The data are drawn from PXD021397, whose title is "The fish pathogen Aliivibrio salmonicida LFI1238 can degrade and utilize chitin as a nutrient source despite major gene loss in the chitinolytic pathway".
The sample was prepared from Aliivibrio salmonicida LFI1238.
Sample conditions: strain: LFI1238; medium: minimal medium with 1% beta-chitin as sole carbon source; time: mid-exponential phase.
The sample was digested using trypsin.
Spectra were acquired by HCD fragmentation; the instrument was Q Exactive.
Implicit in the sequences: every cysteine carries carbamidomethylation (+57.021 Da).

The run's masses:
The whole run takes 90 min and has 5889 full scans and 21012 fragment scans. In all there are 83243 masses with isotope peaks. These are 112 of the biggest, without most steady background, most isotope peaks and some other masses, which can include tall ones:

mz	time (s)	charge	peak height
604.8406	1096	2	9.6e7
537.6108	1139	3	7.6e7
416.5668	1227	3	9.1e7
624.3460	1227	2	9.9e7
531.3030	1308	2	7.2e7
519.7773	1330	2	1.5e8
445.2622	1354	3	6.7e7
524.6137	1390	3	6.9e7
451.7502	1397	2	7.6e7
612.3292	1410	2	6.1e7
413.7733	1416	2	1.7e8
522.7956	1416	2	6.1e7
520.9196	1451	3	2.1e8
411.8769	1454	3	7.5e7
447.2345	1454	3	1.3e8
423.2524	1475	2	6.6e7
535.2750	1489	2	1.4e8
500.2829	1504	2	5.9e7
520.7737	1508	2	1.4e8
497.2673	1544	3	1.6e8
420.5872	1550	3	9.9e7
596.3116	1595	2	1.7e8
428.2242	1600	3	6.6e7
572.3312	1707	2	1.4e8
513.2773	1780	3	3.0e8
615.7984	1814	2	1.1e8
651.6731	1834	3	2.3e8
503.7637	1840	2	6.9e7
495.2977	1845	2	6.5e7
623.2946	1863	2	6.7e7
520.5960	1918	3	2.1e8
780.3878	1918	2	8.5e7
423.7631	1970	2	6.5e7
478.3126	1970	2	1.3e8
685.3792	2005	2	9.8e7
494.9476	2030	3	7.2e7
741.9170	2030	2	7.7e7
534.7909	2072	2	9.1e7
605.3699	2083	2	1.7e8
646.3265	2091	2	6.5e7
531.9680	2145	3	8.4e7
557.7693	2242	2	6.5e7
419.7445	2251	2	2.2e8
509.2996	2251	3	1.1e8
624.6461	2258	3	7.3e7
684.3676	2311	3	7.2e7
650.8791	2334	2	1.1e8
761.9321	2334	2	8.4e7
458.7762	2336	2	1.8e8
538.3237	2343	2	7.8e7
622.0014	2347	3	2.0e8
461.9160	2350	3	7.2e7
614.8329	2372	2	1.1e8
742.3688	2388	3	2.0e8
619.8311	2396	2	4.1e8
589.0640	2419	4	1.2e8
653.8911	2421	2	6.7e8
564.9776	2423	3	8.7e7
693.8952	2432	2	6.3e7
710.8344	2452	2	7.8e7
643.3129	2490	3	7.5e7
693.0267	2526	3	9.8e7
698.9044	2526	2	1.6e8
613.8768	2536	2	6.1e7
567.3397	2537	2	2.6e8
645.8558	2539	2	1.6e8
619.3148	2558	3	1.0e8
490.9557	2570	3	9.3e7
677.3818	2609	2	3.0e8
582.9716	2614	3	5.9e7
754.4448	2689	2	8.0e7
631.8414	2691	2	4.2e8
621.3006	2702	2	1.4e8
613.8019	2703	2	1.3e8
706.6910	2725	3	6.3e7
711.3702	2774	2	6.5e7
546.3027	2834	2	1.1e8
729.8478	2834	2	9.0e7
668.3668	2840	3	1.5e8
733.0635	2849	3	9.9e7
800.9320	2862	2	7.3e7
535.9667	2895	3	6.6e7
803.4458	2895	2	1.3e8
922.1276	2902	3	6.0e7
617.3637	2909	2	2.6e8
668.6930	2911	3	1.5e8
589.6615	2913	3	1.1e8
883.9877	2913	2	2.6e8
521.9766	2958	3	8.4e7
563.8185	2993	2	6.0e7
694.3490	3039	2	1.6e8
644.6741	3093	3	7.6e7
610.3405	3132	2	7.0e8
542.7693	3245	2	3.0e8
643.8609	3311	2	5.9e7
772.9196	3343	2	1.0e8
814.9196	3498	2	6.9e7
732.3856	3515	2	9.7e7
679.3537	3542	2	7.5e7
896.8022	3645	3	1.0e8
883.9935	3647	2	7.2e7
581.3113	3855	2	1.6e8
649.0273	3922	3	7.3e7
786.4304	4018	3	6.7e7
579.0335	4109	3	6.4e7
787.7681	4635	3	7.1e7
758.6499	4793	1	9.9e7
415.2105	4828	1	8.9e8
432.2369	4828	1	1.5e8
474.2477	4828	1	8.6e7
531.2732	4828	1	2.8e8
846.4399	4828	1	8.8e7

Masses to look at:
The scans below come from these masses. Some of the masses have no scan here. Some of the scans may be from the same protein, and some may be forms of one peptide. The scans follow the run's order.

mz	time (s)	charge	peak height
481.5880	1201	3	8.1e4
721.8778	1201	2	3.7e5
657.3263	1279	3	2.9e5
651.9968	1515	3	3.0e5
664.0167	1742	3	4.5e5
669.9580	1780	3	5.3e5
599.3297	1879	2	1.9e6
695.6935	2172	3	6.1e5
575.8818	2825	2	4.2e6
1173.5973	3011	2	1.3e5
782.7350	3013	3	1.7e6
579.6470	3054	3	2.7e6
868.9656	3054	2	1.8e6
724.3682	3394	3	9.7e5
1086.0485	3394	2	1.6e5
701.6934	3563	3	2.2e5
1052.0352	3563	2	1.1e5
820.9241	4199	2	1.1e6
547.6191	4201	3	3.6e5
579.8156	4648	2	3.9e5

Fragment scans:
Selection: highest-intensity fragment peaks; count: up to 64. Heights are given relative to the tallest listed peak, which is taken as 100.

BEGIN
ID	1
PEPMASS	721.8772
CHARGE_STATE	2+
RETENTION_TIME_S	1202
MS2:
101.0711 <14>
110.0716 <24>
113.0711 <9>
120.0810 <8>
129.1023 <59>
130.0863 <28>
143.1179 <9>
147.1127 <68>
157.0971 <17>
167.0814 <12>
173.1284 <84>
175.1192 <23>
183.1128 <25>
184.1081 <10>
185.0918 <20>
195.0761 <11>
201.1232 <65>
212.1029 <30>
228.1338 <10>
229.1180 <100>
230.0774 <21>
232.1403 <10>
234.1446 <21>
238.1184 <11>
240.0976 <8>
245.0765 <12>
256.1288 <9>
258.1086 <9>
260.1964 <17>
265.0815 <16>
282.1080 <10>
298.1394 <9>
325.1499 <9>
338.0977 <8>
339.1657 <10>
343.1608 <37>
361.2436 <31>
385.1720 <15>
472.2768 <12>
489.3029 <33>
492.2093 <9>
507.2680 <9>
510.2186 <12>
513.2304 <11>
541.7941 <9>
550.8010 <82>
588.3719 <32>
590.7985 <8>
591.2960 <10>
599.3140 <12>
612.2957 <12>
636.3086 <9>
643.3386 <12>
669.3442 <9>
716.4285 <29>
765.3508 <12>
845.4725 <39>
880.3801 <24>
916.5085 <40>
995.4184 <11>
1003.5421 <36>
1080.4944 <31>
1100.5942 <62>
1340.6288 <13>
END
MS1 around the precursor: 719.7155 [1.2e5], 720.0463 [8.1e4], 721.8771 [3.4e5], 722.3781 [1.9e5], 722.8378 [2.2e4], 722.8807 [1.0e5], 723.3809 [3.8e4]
Top hit: LDNPSAEQVQTIK
Estimated probability: 99%
Alternatives: none in contention
Labelled peaks: y1 147.1127 | y2 260.1964 | y3 361.2436 | y4 489.3029 | y5 588.3719 | y6 716.4285 | y7 845.4725 | y8 916.5085 | y9 1003.5421 | y10 1100.5942 | y10++ 550.8010 | b2 229.1180 | b3 343.1608 | y1-H2O 129.1023 | y1-NH3 130.0863 | y4-NH3 472.2768 | y10-H2O++ 541.7941 | y11-NH3++ 599.3140 | b3-H2O 325.1499 | b5-NH3 510.2186 | a2 201.1232 | int(PS-CO) 157.0971 | int(PS-H2O) 167.0814 | int(NP-CO) 184.1081 | int(PS) 185.0918 | int(NP) 212.1029 | int(QV) 228.1338 | int(DN) 230.0774 | int(PSA-H2O) 238.1184 | int(EQ-H2O) 240.0976 | int(PSA) 256.1288 | int(EQ) 258.1086 | int(PSAE) 385.1720 | int(PSAEQ) 513.2304 | int(PSAEQV) 612.2957 | imm(Q) 101.0711

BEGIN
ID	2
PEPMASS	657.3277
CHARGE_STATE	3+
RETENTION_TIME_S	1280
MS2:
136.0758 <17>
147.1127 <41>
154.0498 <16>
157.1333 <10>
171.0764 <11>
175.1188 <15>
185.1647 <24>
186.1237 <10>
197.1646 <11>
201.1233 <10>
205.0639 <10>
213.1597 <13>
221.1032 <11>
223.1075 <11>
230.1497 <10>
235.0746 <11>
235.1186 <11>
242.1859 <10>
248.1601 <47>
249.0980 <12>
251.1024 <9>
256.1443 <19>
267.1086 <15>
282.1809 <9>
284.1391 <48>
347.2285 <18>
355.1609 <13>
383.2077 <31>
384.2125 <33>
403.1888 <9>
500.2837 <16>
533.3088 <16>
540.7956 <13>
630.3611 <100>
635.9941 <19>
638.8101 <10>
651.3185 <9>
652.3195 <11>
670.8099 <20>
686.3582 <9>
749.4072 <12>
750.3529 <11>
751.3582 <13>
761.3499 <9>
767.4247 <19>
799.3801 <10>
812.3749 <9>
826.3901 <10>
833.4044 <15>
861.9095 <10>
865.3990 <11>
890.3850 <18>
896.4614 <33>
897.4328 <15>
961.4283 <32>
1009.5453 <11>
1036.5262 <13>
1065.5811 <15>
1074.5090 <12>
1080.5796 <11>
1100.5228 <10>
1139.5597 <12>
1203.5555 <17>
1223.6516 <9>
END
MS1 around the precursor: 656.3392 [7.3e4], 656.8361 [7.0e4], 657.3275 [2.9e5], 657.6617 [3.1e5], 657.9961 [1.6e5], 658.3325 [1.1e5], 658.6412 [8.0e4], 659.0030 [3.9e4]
Top hit: KLGM[Oxidation]EEGEAIEHPWVTK
Estimated probability: 99%
Alternatives: none in contention
Labelled peaks: y1 147.1127 | y2 248.1601 | y3 347.2285 | y4 533.3088 | y5 630.3611 | y6 767.4247 | y6++ 384.2125 | y7 896.4614 | y8 1009.5453 | y9 1080.5796 | y9++ 540.7956 | b2 242.1859 | b7 761.3499 | b8 890.3850 | b9 961.4283 | b10 1074.5090 | b11 1203.5555 | b12++ 670.8099 | b14++ 812.3749 | b15++ 861.9095 | y2-H2O 230.1497 | y6-H2O 749.4072 | b3-NH3 282.1809 | b8-CH4SO 826.3901 | b9-CH4SO 897.4328 | b11-CH4SO 1139.5597 | parent-CH4SO+++ 635.9941 | parent-H2O+++ 651.3185 | int(VT) 201.1233 | int(GM[Oxidation]) 205.0639 | int(HP) 235.1186 | int(EH-H2O) 249.0980 | int(PW-CO) 256.1443 | int(EH) 267.1086 | int(PW) 284.1391 | int(PWV) 383.2077

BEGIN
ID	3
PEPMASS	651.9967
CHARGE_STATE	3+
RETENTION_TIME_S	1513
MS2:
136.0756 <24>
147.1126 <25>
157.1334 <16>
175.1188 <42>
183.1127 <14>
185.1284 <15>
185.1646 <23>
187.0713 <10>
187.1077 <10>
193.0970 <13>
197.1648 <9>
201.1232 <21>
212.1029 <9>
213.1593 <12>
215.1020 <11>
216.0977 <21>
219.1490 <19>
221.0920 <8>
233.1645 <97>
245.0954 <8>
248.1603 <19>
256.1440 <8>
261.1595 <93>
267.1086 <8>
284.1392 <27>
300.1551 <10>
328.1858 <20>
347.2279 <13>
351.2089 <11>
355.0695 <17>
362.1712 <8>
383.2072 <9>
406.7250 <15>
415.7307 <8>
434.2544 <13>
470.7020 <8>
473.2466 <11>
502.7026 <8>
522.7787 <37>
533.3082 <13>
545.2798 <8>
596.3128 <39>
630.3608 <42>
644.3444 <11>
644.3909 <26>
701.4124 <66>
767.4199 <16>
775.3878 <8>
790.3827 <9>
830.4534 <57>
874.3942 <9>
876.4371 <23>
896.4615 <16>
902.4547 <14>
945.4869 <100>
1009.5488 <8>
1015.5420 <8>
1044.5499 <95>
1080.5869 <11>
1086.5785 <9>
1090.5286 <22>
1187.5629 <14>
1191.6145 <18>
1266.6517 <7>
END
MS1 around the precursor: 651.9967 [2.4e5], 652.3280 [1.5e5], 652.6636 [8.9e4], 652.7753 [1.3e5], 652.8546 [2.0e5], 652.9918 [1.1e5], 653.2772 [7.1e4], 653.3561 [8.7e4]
Relative to scan 2, the neutral mass is about 15.99 Da lighter. Recurring here: that scan's y2, y3, y4, y5, y6, y7, y8 and y9. Moved by the same mass: that scan's b8 to 874.3942, b11 to 1187.5629.
Top hit: KLGMEEGEAIEHPWVTK
Estimated probability: 99%
Alternatives: none in contention
Labelled peaks: y1 147.1126 | y2 248.1603 | y3 347.2279 | y4 533.3082 | y5 630.3608 | y6 767.4199 | y7 896.4615 | y8 1009.5488 | y9 1080.5869 | y11 1266.6517 | b8 874.3942 | b11 1187.5629 | y10-H2O 1191.6145 | y10-H2O++ 596.3128
Looks chimeric with: LVDVTMVQNQR, charge 2, m/z 651.85; its peaks: y1 175.1188 | b2 213.1593 | b3 328.1858 | y4 545.2798 | y5 644.3444 | y6 775.3878 | y7 876.4371 | y9 1090.5286

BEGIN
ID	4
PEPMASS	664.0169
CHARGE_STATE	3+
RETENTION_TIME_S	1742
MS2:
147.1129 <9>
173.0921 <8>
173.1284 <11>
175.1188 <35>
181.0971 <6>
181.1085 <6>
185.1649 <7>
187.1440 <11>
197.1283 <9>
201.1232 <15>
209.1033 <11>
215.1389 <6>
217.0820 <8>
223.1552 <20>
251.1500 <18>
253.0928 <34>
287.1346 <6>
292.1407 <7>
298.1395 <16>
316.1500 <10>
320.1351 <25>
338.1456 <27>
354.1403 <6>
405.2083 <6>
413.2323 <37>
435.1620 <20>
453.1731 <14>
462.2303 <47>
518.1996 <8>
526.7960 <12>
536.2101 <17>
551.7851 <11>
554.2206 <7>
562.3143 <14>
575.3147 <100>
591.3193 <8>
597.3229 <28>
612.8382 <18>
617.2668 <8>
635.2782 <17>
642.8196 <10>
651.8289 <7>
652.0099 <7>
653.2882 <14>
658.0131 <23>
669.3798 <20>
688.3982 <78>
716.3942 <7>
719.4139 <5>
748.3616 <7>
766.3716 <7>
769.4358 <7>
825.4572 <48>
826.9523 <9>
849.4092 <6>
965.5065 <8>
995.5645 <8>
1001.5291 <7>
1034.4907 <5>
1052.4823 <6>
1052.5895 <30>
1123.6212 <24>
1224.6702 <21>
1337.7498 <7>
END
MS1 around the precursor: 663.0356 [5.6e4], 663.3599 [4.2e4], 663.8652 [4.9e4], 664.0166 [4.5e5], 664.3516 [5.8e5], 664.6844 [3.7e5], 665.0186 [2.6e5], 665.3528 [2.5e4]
Top hit: EAHDTVLTAGGLHIIGTER
Estimated probability: 99%
Alternatives: none in contention
Labelled peaks: y1 175.1188 | y3 405.2083 | y4 462.2303 | y5 575.3147 | y6 688.3982 | y7 825.4572 | y7++ 413.2323 | y9 995.5645 | y10 1052.5895 | y10++ 526.7960 | y11 1123.6212 | y11++ 562.3143 | y12 1224.6702 | y12++ 612.8382 | y13 1337.7498 | y13++ 669.3798 | y15++ 769.4358 | y16++ 826.9523 | y17+++ 597.3229 | b3 338.1456 | b4 453.1731 | b5 554.2206 | b6 653.2882 | b7 766.3716 | b13++ 651.8289 | y2-NH3 287.1346 | b3-H2O 320.1351 | b4-H2O 435.1620 | b5-H2O 536.2101 | b6-H2O 635.2782 | b7-H2O 748.3616 | b8-H2O 849.4092 | b11-H2O 1034.4907 | b13-H2O++ 642.8196 | a2 173.0921 | parent-H2O+++ 658.0131 | int(TV-CO) 173.1284 | int(AH-CO) 181.1085 | int(LT-CO) 187.1440 | int(LT-H2O) 197.1283 | int(TV) 201.1232 | int(AH) 209.1033 | int(LT) 215.1389 | int(DT) 217.0820 | int(LH-CO) 223.1552 | int(LH) 251.1500 | int(HD) 253.0928 | int(DTV-H2O) 298.1395 | int(DTV) 316.1500 | int(HDT) 354.1403

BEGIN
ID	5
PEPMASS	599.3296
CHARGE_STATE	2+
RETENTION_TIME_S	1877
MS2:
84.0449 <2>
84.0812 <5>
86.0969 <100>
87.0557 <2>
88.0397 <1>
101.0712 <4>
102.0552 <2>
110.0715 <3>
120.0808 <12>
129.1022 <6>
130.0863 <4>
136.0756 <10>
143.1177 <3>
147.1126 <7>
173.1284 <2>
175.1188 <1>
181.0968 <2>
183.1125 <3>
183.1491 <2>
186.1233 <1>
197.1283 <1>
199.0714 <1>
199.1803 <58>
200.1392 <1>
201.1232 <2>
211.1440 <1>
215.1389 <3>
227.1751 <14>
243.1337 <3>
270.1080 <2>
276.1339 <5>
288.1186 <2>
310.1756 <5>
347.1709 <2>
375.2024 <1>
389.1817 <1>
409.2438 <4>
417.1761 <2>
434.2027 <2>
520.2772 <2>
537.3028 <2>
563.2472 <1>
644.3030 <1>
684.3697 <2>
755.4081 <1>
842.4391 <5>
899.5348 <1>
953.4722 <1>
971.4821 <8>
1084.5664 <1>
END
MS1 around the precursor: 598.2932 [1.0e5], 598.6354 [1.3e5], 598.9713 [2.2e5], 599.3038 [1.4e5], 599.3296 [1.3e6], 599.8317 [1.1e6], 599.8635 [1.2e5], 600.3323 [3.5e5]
Top hit: IIESAFQVYK
Estimated probability: 99%
Alternatives: none in contention
Labelled peaks: y1 147.1126 | y2 310.1756 | y3 409.2438 | y4 537.3028 | y5 684.3697 | y6 755.4081 | y7 842.4391 | y8 971.4821 | y9 1084.5664 | b2 227.1751 | y1-H2O 129.1022 | y1-NH3 130.0863 | y4-NH3 520.2772 | y8-H2O 953.4722 | a2 199.1803 | int(IE-CO) 215.1389 | int(IE) 243.1337 | int(ESA-H2O) 270.1080 | int(FQ) 276.1339 | int(ESA) 288.1186 | int(AFQ) 347.1709 | int(FQV) 375.2024 | int(SAFQ) 434.2027 | imm(E-H2O) 84.0449 | imm(K-NH3) 84.0812 | imm(L/I) 86.0969 | imm(Q) 101.0712 | imm(E) 102.0552 | imm(F) 120.0808 | imm(Y) 136.0756

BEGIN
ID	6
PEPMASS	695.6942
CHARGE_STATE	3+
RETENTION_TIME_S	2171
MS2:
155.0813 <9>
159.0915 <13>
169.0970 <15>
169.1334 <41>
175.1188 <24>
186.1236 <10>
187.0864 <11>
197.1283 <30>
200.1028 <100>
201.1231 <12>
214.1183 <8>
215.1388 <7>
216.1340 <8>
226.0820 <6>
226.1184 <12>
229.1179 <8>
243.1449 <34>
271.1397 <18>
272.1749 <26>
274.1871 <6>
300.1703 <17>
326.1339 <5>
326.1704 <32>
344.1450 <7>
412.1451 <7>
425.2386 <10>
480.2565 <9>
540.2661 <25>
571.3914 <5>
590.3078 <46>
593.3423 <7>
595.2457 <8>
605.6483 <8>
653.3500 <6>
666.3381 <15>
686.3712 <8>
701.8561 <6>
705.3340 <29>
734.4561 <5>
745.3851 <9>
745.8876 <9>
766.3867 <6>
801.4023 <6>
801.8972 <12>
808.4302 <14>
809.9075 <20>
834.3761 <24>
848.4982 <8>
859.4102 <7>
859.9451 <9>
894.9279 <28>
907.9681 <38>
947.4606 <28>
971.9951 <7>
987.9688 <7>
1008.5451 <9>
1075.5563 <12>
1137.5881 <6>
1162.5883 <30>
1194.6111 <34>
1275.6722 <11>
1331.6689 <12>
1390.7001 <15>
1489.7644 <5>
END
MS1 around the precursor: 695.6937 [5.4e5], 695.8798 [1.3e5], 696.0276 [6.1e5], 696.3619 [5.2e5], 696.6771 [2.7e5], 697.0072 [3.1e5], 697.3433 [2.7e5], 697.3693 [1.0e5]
Top hit: unassigned
Some peaks fit a peptide that may have been co-isolated: LWADAEAHGETVSQITGFR, charge 3, m/z 696.68; its peaks: y1 175.1188 | b2 300.1703 | y4 480.2565 | y5 593.3423 | y7 808.4302 | y9 1008.5451 | y10 1137.5881 | y11 1194.6111 | y12 1331.6689

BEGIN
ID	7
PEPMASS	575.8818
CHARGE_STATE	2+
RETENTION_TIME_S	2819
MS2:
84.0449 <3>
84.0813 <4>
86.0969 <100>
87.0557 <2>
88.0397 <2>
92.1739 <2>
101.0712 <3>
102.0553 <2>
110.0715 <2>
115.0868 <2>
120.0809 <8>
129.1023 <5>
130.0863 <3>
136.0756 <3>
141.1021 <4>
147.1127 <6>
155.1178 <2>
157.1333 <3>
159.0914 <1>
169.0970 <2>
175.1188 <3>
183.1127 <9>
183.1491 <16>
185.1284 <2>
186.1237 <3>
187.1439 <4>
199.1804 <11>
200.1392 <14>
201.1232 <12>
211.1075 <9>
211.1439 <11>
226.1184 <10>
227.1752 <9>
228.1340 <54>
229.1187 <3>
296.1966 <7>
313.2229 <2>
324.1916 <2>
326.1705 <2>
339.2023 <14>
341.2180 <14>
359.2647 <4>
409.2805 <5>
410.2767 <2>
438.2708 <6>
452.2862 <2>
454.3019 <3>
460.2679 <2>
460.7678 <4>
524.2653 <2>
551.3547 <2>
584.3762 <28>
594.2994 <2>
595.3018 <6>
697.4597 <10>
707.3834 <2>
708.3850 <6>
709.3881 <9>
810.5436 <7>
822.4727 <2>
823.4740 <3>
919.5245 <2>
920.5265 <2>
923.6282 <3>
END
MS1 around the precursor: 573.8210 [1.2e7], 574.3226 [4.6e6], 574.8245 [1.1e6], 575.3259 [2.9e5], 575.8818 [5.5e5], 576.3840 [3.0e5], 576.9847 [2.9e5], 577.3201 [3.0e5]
Top hit: INILIPQLVK
Estimated probability: 99%
Alternatives: none in contention
Labelled peaks: y1 147.1127 | y3 359.2647 | y5 584.3762 | y6 697.4597 | y7 810.5436 | y8 923.6282 | b2 228.1340 | b3 341.2180 | b4 454.3019 | y1-H2O 129.1023 | y1-NH3 130.0863 | b2-NH3 211.1075 | b3-NH3 324.1916 | a2 200.1392 | a3 313.2229 | int(IP-CO) 183.1491 | int(IL-CO) 199.1804 | int(IP) 211.1439 | int(PQ) 226.1184 | int(IL) 227.1752 | int(IPQ) 339.2023 | int(PQLV) 438.2708 | int(LIPQ) 452.2862 | imm(Q-NH3) 84.0449 | imm(K-NH3) 84.0813 | imm(L/I) 86.0969 | imm(N) 87.0557 | imm(Q) 101.0712

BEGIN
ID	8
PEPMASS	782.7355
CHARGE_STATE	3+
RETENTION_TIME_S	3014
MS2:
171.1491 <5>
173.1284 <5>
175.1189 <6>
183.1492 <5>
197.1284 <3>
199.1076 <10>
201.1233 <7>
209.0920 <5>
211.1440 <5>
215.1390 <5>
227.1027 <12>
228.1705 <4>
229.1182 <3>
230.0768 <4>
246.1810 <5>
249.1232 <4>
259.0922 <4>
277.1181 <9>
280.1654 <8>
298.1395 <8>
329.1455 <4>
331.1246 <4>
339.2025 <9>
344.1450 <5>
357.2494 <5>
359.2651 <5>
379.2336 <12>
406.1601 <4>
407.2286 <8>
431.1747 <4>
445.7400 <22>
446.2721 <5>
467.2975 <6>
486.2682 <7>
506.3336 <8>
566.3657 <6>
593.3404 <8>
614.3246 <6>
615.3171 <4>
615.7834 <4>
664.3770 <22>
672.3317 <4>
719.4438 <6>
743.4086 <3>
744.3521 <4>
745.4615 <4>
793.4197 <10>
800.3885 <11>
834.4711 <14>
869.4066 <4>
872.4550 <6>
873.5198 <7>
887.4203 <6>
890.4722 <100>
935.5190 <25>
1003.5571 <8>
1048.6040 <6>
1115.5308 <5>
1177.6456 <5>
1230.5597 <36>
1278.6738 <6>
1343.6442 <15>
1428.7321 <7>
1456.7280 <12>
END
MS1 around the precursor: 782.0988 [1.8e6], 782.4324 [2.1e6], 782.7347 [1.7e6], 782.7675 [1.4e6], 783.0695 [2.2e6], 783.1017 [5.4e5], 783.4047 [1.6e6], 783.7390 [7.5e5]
Top hit: SRLEQGESLDDLLPEAFATVR
Estimated probability: 99%
Alternatives: none in contention
Labelled peaks: y1 175.1189 | y4 446.2721 | y5 593.3404 | y6 664.3770 | y7 793.4197 | y8 890.4722 | y8++ 445.7400 | y9 1003.5571 | b4 486.2682 | b5 614.3246 | b7 800.3885 | b8 887.4203 | b10 1115.5308 | b11 1230.5597 | b11++ 615.7834 | b12 1343.6442 | b12++ 672.3317 | b13 1456.7280 | y8-H2O 872.4550 | b8-H2O 869.4066 | a13 1428.7321 | int(SL-CO) 173.1284 | int(LP-CO) 183.1492 | int(PE-CO) 199.1076 | int(SL) 201.1233 | int(PE-H2O) 209.0920 | int(LP) 211.1440 | int(PE) 227.1027 | int(LD) 229.1182 | int(PEA) 298.1395 | int(LDD) 344.1450 | int(SLDD) 431.1747

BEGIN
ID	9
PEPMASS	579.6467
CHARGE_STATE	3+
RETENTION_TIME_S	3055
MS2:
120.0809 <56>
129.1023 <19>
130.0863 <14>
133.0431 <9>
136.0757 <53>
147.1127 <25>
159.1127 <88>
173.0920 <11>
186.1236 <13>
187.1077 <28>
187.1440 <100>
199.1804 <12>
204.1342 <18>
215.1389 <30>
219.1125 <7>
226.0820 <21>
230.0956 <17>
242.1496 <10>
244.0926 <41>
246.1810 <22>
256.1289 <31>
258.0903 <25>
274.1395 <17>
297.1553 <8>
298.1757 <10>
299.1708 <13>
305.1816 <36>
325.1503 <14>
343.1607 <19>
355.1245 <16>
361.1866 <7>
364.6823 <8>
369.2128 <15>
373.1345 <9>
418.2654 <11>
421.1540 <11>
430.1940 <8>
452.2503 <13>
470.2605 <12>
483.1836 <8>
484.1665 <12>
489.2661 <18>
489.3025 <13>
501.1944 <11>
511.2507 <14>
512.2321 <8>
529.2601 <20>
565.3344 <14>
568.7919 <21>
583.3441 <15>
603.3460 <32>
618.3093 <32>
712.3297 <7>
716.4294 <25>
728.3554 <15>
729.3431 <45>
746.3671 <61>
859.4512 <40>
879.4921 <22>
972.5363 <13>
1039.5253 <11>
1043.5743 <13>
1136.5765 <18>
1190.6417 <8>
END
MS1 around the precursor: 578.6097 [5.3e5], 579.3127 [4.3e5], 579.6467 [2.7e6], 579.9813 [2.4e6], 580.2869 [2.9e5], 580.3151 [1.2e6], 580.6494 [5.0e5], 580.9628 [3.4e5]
Top hit: TLTATLPCYLNALTGK
Estimated probability: 99%
Alternatives: none in contention
Labelled peaks: y1 147.1127 | y2 204.1342 | y3 305.1816 | y4 418.2654 | y5 489.3025 | y6 603.3460 | y7 716.4294 | y8 879.4921 | y9 1039.5253 | y10 1136.5765 | y10++ 568.7919 | b2 215.1389 | y1-H2O 129.1023 | y1-NH3 130.0863 | y2-H2O 186.1236 | y2-NH3 187.1077 | b3-H2O 298.1757 | b4-H2O 369.2128 | b5-H2O 470.2605 | b6-H2O 583.3441 | a2 187.1440 | int(TAT-H2O) 256.1289 | int(TAT) 274.1395 | int(LNA) 299.1708 | int(PCY) 421.1540 | imm(C(cam)) 133.0431 | imm(Y) 136.0757

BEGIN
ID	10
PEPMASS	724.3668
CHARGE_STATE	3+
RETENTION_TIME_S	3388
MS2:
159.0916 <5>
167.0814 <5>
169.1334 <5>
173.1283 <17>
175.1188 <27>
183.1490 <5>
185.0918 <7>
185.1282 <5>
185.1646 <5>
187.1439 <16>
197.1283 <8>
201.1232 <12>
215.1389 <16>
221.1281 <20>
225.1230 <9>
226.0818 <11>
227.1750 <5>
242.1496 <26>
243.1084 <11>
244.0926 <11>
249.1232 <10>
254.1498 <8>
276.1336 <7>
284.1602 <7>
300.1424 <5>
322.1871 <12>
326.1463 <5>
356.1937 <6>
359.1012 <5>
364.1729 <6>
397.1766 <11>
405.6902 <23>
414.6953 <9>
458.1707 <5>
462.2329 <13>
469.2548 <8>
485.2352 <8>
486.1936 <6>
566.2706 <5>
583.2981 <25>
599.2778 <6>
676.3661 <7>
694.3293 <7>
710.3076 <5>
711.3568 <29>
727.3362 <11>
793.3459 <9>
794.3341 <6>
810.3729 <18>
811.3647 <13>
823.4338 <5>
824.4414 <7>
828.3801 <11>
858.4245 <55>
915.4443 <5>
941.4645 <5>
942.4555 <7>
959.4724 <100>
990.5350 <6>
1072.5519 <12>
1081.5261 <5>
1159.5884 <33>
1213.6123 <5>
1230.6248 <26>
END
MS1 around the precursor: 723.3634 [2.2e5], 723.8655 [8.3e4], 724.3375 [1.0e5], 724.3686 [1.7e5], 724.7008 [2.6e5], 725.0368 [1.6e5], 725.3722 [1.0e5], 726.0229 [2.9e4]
Top hit: IQNENQTLASITFQNFFR
Estimated probability: 99%
Alternatives: none in contention
Labelled peaks: y1 175.1188 | y2 322.1871 | y3 469.2548 | y4 583.2981 | y5 711.3568 | y6 858.4245 | y7 959.4724 | y8 1072.5519 | y9 1159.5884 | y10 1230.6248 | b2 242.1496 | b3 356.1937 | b4 485.2352 | b5 599.2778 | b6 727.3362 | b7 828.3801 | b8 941.4645 | y4-NH3 566.2706 | y5-NH3 694.3293 | b2-NH3 225.1230 | b6-NH3 710.3076 | b7-H2O 810.3729 | b7-NH3 811.3647 | b10-H2O 1081.5261 | int(SI-CO) 173.1283 | int(LA) 185.1282 | int(TL-CO) 187.1439 | int(TL-H2O) 197.1283 | int(SI) 201.1232 | int(TL) 215.1389 | int(TF-CO) 221.1281 | int(NE-H2O) 226.0818 | int(QN) 243.1084 | int(NE) 244.0926 | int(TF) 249.1232 | int(FQ) 276.1336 | int(QNEN) 486.1936

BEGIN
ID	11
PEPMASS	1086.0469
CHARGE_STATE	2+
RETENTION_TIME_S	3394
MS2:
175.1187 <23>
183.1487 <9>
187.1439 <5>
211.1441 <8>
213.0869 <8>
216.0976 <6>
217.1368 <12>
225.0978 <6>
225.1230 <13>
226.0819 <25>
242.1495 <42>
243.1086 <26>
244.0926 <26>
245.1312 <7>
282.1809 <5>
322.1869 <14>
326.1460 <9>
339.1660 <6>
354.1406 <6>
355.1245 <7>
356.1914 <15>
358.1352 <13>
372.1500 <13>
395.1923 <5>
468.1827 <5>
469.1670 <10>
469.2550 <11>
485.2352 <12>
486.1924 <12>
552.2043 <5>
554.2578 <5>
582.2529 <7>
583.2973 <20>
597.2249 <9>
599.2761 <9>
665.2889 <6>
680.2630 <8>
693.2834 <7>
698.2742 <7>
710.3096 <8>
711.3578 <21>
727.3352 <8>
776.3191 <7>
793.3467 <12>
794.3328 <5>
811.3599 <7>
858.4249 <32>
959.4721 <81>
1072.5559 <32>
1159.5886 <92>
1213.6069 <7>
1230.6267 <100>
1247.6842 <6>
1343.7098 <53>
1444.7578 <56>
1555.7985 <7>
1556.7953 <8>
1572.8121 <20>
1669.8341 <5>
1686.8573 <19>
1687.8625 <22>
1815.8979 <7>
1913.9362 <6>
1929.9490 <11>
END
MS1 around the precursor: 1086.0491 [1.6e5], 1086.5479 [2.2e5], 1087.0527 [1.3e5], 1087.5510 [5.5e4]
Same neutral mass as scan 10, at another charge and at about the same time. Recurring here: scan 10's y3, y4, y5, y6, y7, y8, y9 and y10.
Top hit: IQNENQTLASITFQNFFR
Estimated probability: 99%
Alternatives: none in contention
Labelled peaks: y1 175.1187 | y2 322.1869 | y3 469.2550 | y4 583.2973 | y5 711.3578 | y6 858.4249 | y7 959.4721 | y8 1072.5559 | y9 1159.5886 | y10 1230.6267 | y11 1343.7098 | y12 1444.7578 | y13 1572.8121 | y14 1686.8573 | y15 1815.8979 | y16 1929.9490 | b2 242.1495 | b3 356.1914 | b4 485.2352 | b5 599.2761 | b6 727.3352 | y10-NH3 1213.6069 | y13-NH3 1555.7985 | y14-NH3 1669.8341 | b2-NH3 225.1230 | b3-NH3 339.1660 | b5-NH3 582.2529 | b6-NH3 710.3096 | b7-NH3 811.3599 | int(NE-CO) 216.0976 | int(NE-H2O) 226.0819 | int(QN) 243.1086 | int(NE) 244.0926 | int(QNE-H2O) 354.1406 | int(NEN) 358.1352 | int(QNE) 372.1500 | int(QNEN) 486.1924 | y13-NH3 iso1 1556.7953 | y14 iso1 1687.8625

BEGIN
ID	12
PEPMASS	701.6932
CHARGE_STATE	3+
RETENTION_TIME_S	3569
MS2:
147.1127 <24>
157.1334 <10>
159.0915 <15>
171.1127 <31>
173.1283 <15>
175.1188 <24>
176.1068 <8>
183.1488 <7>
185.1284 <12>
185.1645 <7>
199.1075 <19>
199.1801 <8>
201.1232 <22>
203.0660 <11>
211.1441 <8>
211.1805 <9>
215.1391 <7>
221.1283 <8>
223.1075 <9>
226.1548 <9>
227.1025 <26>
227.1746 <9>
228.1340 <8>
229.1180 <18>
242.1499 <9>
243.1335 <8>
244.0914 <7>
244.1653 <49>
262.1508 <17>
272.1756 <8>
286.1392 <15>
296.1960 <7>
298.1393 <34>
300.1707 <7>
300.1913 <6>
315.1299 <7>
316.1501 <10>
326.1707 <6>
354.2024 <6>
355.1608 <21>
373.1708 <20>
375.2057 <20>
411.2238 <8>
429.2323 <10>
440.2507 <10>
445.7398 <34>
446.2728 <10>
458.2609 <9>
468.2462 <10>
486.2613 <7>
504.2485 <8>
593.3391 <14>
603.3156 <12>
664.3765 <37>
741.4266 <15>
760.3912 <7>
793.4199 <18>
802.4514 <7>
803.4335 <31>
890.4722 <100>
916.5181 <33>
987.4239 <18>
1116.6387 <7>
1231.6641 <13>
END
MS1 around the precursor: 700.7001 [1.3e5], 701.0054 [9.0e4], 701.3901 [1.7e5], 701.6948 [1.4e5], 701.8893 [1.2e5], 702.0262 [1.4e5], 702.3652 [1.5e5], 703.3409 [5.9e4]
Relative to scan 8, the neutral mass is about 243.13 Da lighter. Recurring here: scan 8's y1, y4, y5, y6, y7, y8 and y8++. Shifted by that mass: that scan's b4 to 243.1335 (b2 here), b11 to 987.4239 (b9 here).
Top hit: LEQGESLDDLLPEAFATVR
Estimated probability: 99%
Alternatives: none in contention
Labelled peaks: y1 175.1188 | y4 446.2728 | y5 593.3391 | y6 664.3765 | y7 793.4199 | y8 890.4722 | y8++ 445.7398 | y10 1116.6387 | y11 1231.6641 | b2 243.1335 | b9 987.4239 | a2 215.1391 | int(PEA) 298.1393 | int(EQG) 315.1299 | int(SLD) 316.1501 | int(LPEA) 411.2238

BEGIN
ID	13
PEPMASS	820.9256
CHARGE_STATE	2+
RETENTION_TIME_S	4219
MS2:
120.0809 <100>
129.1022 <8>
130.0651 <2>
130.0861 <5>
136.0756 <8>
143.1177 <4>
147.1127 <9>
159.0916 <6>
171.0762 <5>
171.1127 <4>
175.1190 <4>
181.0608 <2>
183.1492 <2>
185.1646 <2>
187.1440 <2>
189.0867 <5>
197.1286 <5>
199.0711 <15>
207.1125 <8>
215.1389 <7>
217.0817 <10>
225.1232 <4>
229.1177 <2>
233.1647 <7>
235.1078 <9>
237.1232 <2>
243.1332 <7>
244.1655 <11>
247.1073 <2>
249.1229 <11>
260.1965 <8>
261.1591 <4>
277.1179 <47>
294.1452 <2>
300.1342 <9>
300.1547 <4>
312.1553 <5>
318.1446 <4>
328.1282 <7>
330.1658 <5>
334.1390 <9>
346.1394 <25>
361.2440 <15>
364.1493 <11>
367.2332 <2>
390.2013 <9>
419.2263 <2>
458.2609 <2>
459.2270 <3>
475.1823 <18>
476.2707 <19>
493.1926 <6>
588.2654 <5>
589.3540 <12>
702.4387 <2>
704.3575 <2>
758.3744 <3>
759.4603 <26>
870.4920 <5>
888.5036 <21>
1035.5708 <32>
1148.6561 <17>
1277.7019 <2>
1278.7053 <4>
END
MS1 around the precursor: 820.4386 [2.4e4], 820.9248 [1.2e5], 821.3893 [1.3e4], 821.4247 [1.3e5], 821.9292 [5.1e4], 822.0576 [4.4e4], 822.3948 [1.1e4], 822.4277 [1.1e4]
Top hit: ESFELFEGLLDTLK
Estimated probability: 99%
Alternatives: none in contention
Labelled peaks: y1 147.1127 | y2 260.1965 | y3 361.2440 | y4 476.2707 | y5 589.3540 | y6 702.4387 | y7 759.4603 | y8 888.5036 | y9 1035.5708 | y10 1148.6561 | y11 1277.7019 | b2 217.0817 | b3 364.1493 | b4 493.1926 | y1-H2O 129.1022 | y1-NH3 130.0861 | y4-H2O 458.2609 | y8-H2O 870.4920 | b2-H2O 199.0711 | b3-H2O 346.1394 | b4-H2O 475.1823 | b5-H2O 588.2654 | a2 189.0867 | int(GL-CO) 143.1177 | int(GL) 171.1127 | int(TL-CO) 187.1440 | int(TL-H2O) 197.1286 | int(SF-CO) 207.1125 | int(TL) 215.1389 | int(EL-H2O) 225.1232 | int(LD) 229.1177 | int(LF-CO) 233.1647 | int(SF) 235.1078 | int(EL) 243.1332 | int(FE-CO) 249.1229 | int(LF) 261.1591 | int(FE) 277.1179 | int(EGL) 300.1547 | int(LDT-H2O) 312.1553 | int(LDT) 330.1658 | int(FEG) 334.1390 | int(FEL) 390.2013 | imm(F) 120.0809

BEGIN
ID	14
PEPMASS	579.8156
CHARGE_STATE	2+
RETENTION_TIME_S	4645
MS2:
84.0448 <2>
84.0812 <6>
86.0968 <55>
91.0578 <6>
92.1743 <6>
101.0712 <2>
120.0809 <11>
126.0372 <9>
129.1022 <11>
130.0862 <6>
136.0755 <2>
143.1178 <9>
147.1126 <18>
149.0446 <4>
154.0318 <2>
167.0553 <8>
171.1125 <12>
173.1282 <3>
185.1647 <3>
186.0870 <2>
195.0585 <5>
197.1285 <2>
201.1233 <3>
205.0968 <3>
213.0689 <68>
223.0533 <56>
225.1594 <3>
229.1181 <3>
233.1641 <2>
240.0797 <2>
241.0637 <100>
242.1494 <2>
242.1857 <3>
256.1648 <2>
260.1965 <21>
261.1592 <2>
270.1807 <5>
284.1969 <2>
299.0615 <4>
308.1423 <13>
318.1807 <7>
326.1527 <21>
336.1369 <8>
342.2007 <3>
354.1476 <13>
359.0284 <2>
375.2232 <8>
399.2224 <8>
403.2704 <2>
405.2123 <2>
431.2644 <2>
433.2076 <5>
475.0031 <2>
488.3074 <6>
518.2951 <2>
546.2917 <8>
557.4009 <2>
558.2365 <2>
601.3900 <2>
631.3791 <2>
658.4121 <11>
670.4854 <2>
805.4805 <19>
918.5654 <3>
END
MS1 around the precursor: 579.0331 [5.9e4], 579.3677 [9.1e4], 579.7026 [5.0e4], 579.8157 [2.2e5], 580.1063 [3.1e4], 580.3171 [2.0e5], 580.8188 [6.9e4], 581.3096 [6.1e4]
Top hit: no confident match

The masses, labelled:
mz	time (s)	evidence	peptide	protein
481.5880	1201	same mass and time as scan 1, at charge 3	LDNPSAEQVQTIK	secA
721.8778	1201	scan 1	LDNPSAEQVQTIK	secA
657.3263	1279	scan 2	KLGM[Oxidation]EEGEAIEHPWVTK	secA
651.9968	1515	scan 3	KLGMEEGEAIEHPWVTK	secA
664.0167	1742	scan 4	EAHDTVLTAGGLHIIGTER	secA
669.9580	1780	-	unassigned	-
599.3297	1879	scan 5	IIESAFQVYK	secA
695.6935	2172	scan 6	unassigned	-
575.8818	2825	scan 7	INILIPQLVK	secA
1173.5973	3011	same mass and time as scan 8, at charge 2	SRLEQGESLDDLLPEAFATVR	secA
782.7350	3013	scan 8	SRLEQGESLDDLLPEAFATVR	secA
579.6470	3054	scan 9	TLTATLPCYLNALTGK	secA
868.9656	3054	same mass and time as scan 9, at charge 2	TLTATLPCYLNALTGK	secA
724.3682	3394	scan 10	IQNENQTLASITFQNFFR	secA
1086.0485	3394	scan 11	IQNENQTLASITFQNFFR	secA
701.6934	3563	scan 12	LEQGESLDDLLPEAFATVR	secA
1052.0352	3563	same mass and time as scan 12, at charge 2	LEQGESLDDLLPEAFATVR	secA
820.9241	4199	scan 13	ESFELFEGLLDTLK	secA
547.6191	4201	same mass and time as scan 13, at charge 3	ESFELFEGLLDTLK	secA
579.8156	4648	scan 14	unassigned	-

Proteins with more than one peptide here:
- Scans 1, 2, 3, 4, 5, 7, 8, 9, 10, 11, 12 and 13: 10 peptides of Protein translocase subunit SecA (secA, B6ELG8). These scans cover residues 52-72, 109-124, 239-248, 365-382, 526-538, 543-561, 609-625, 739-748 and 806-819 of its 907 residues.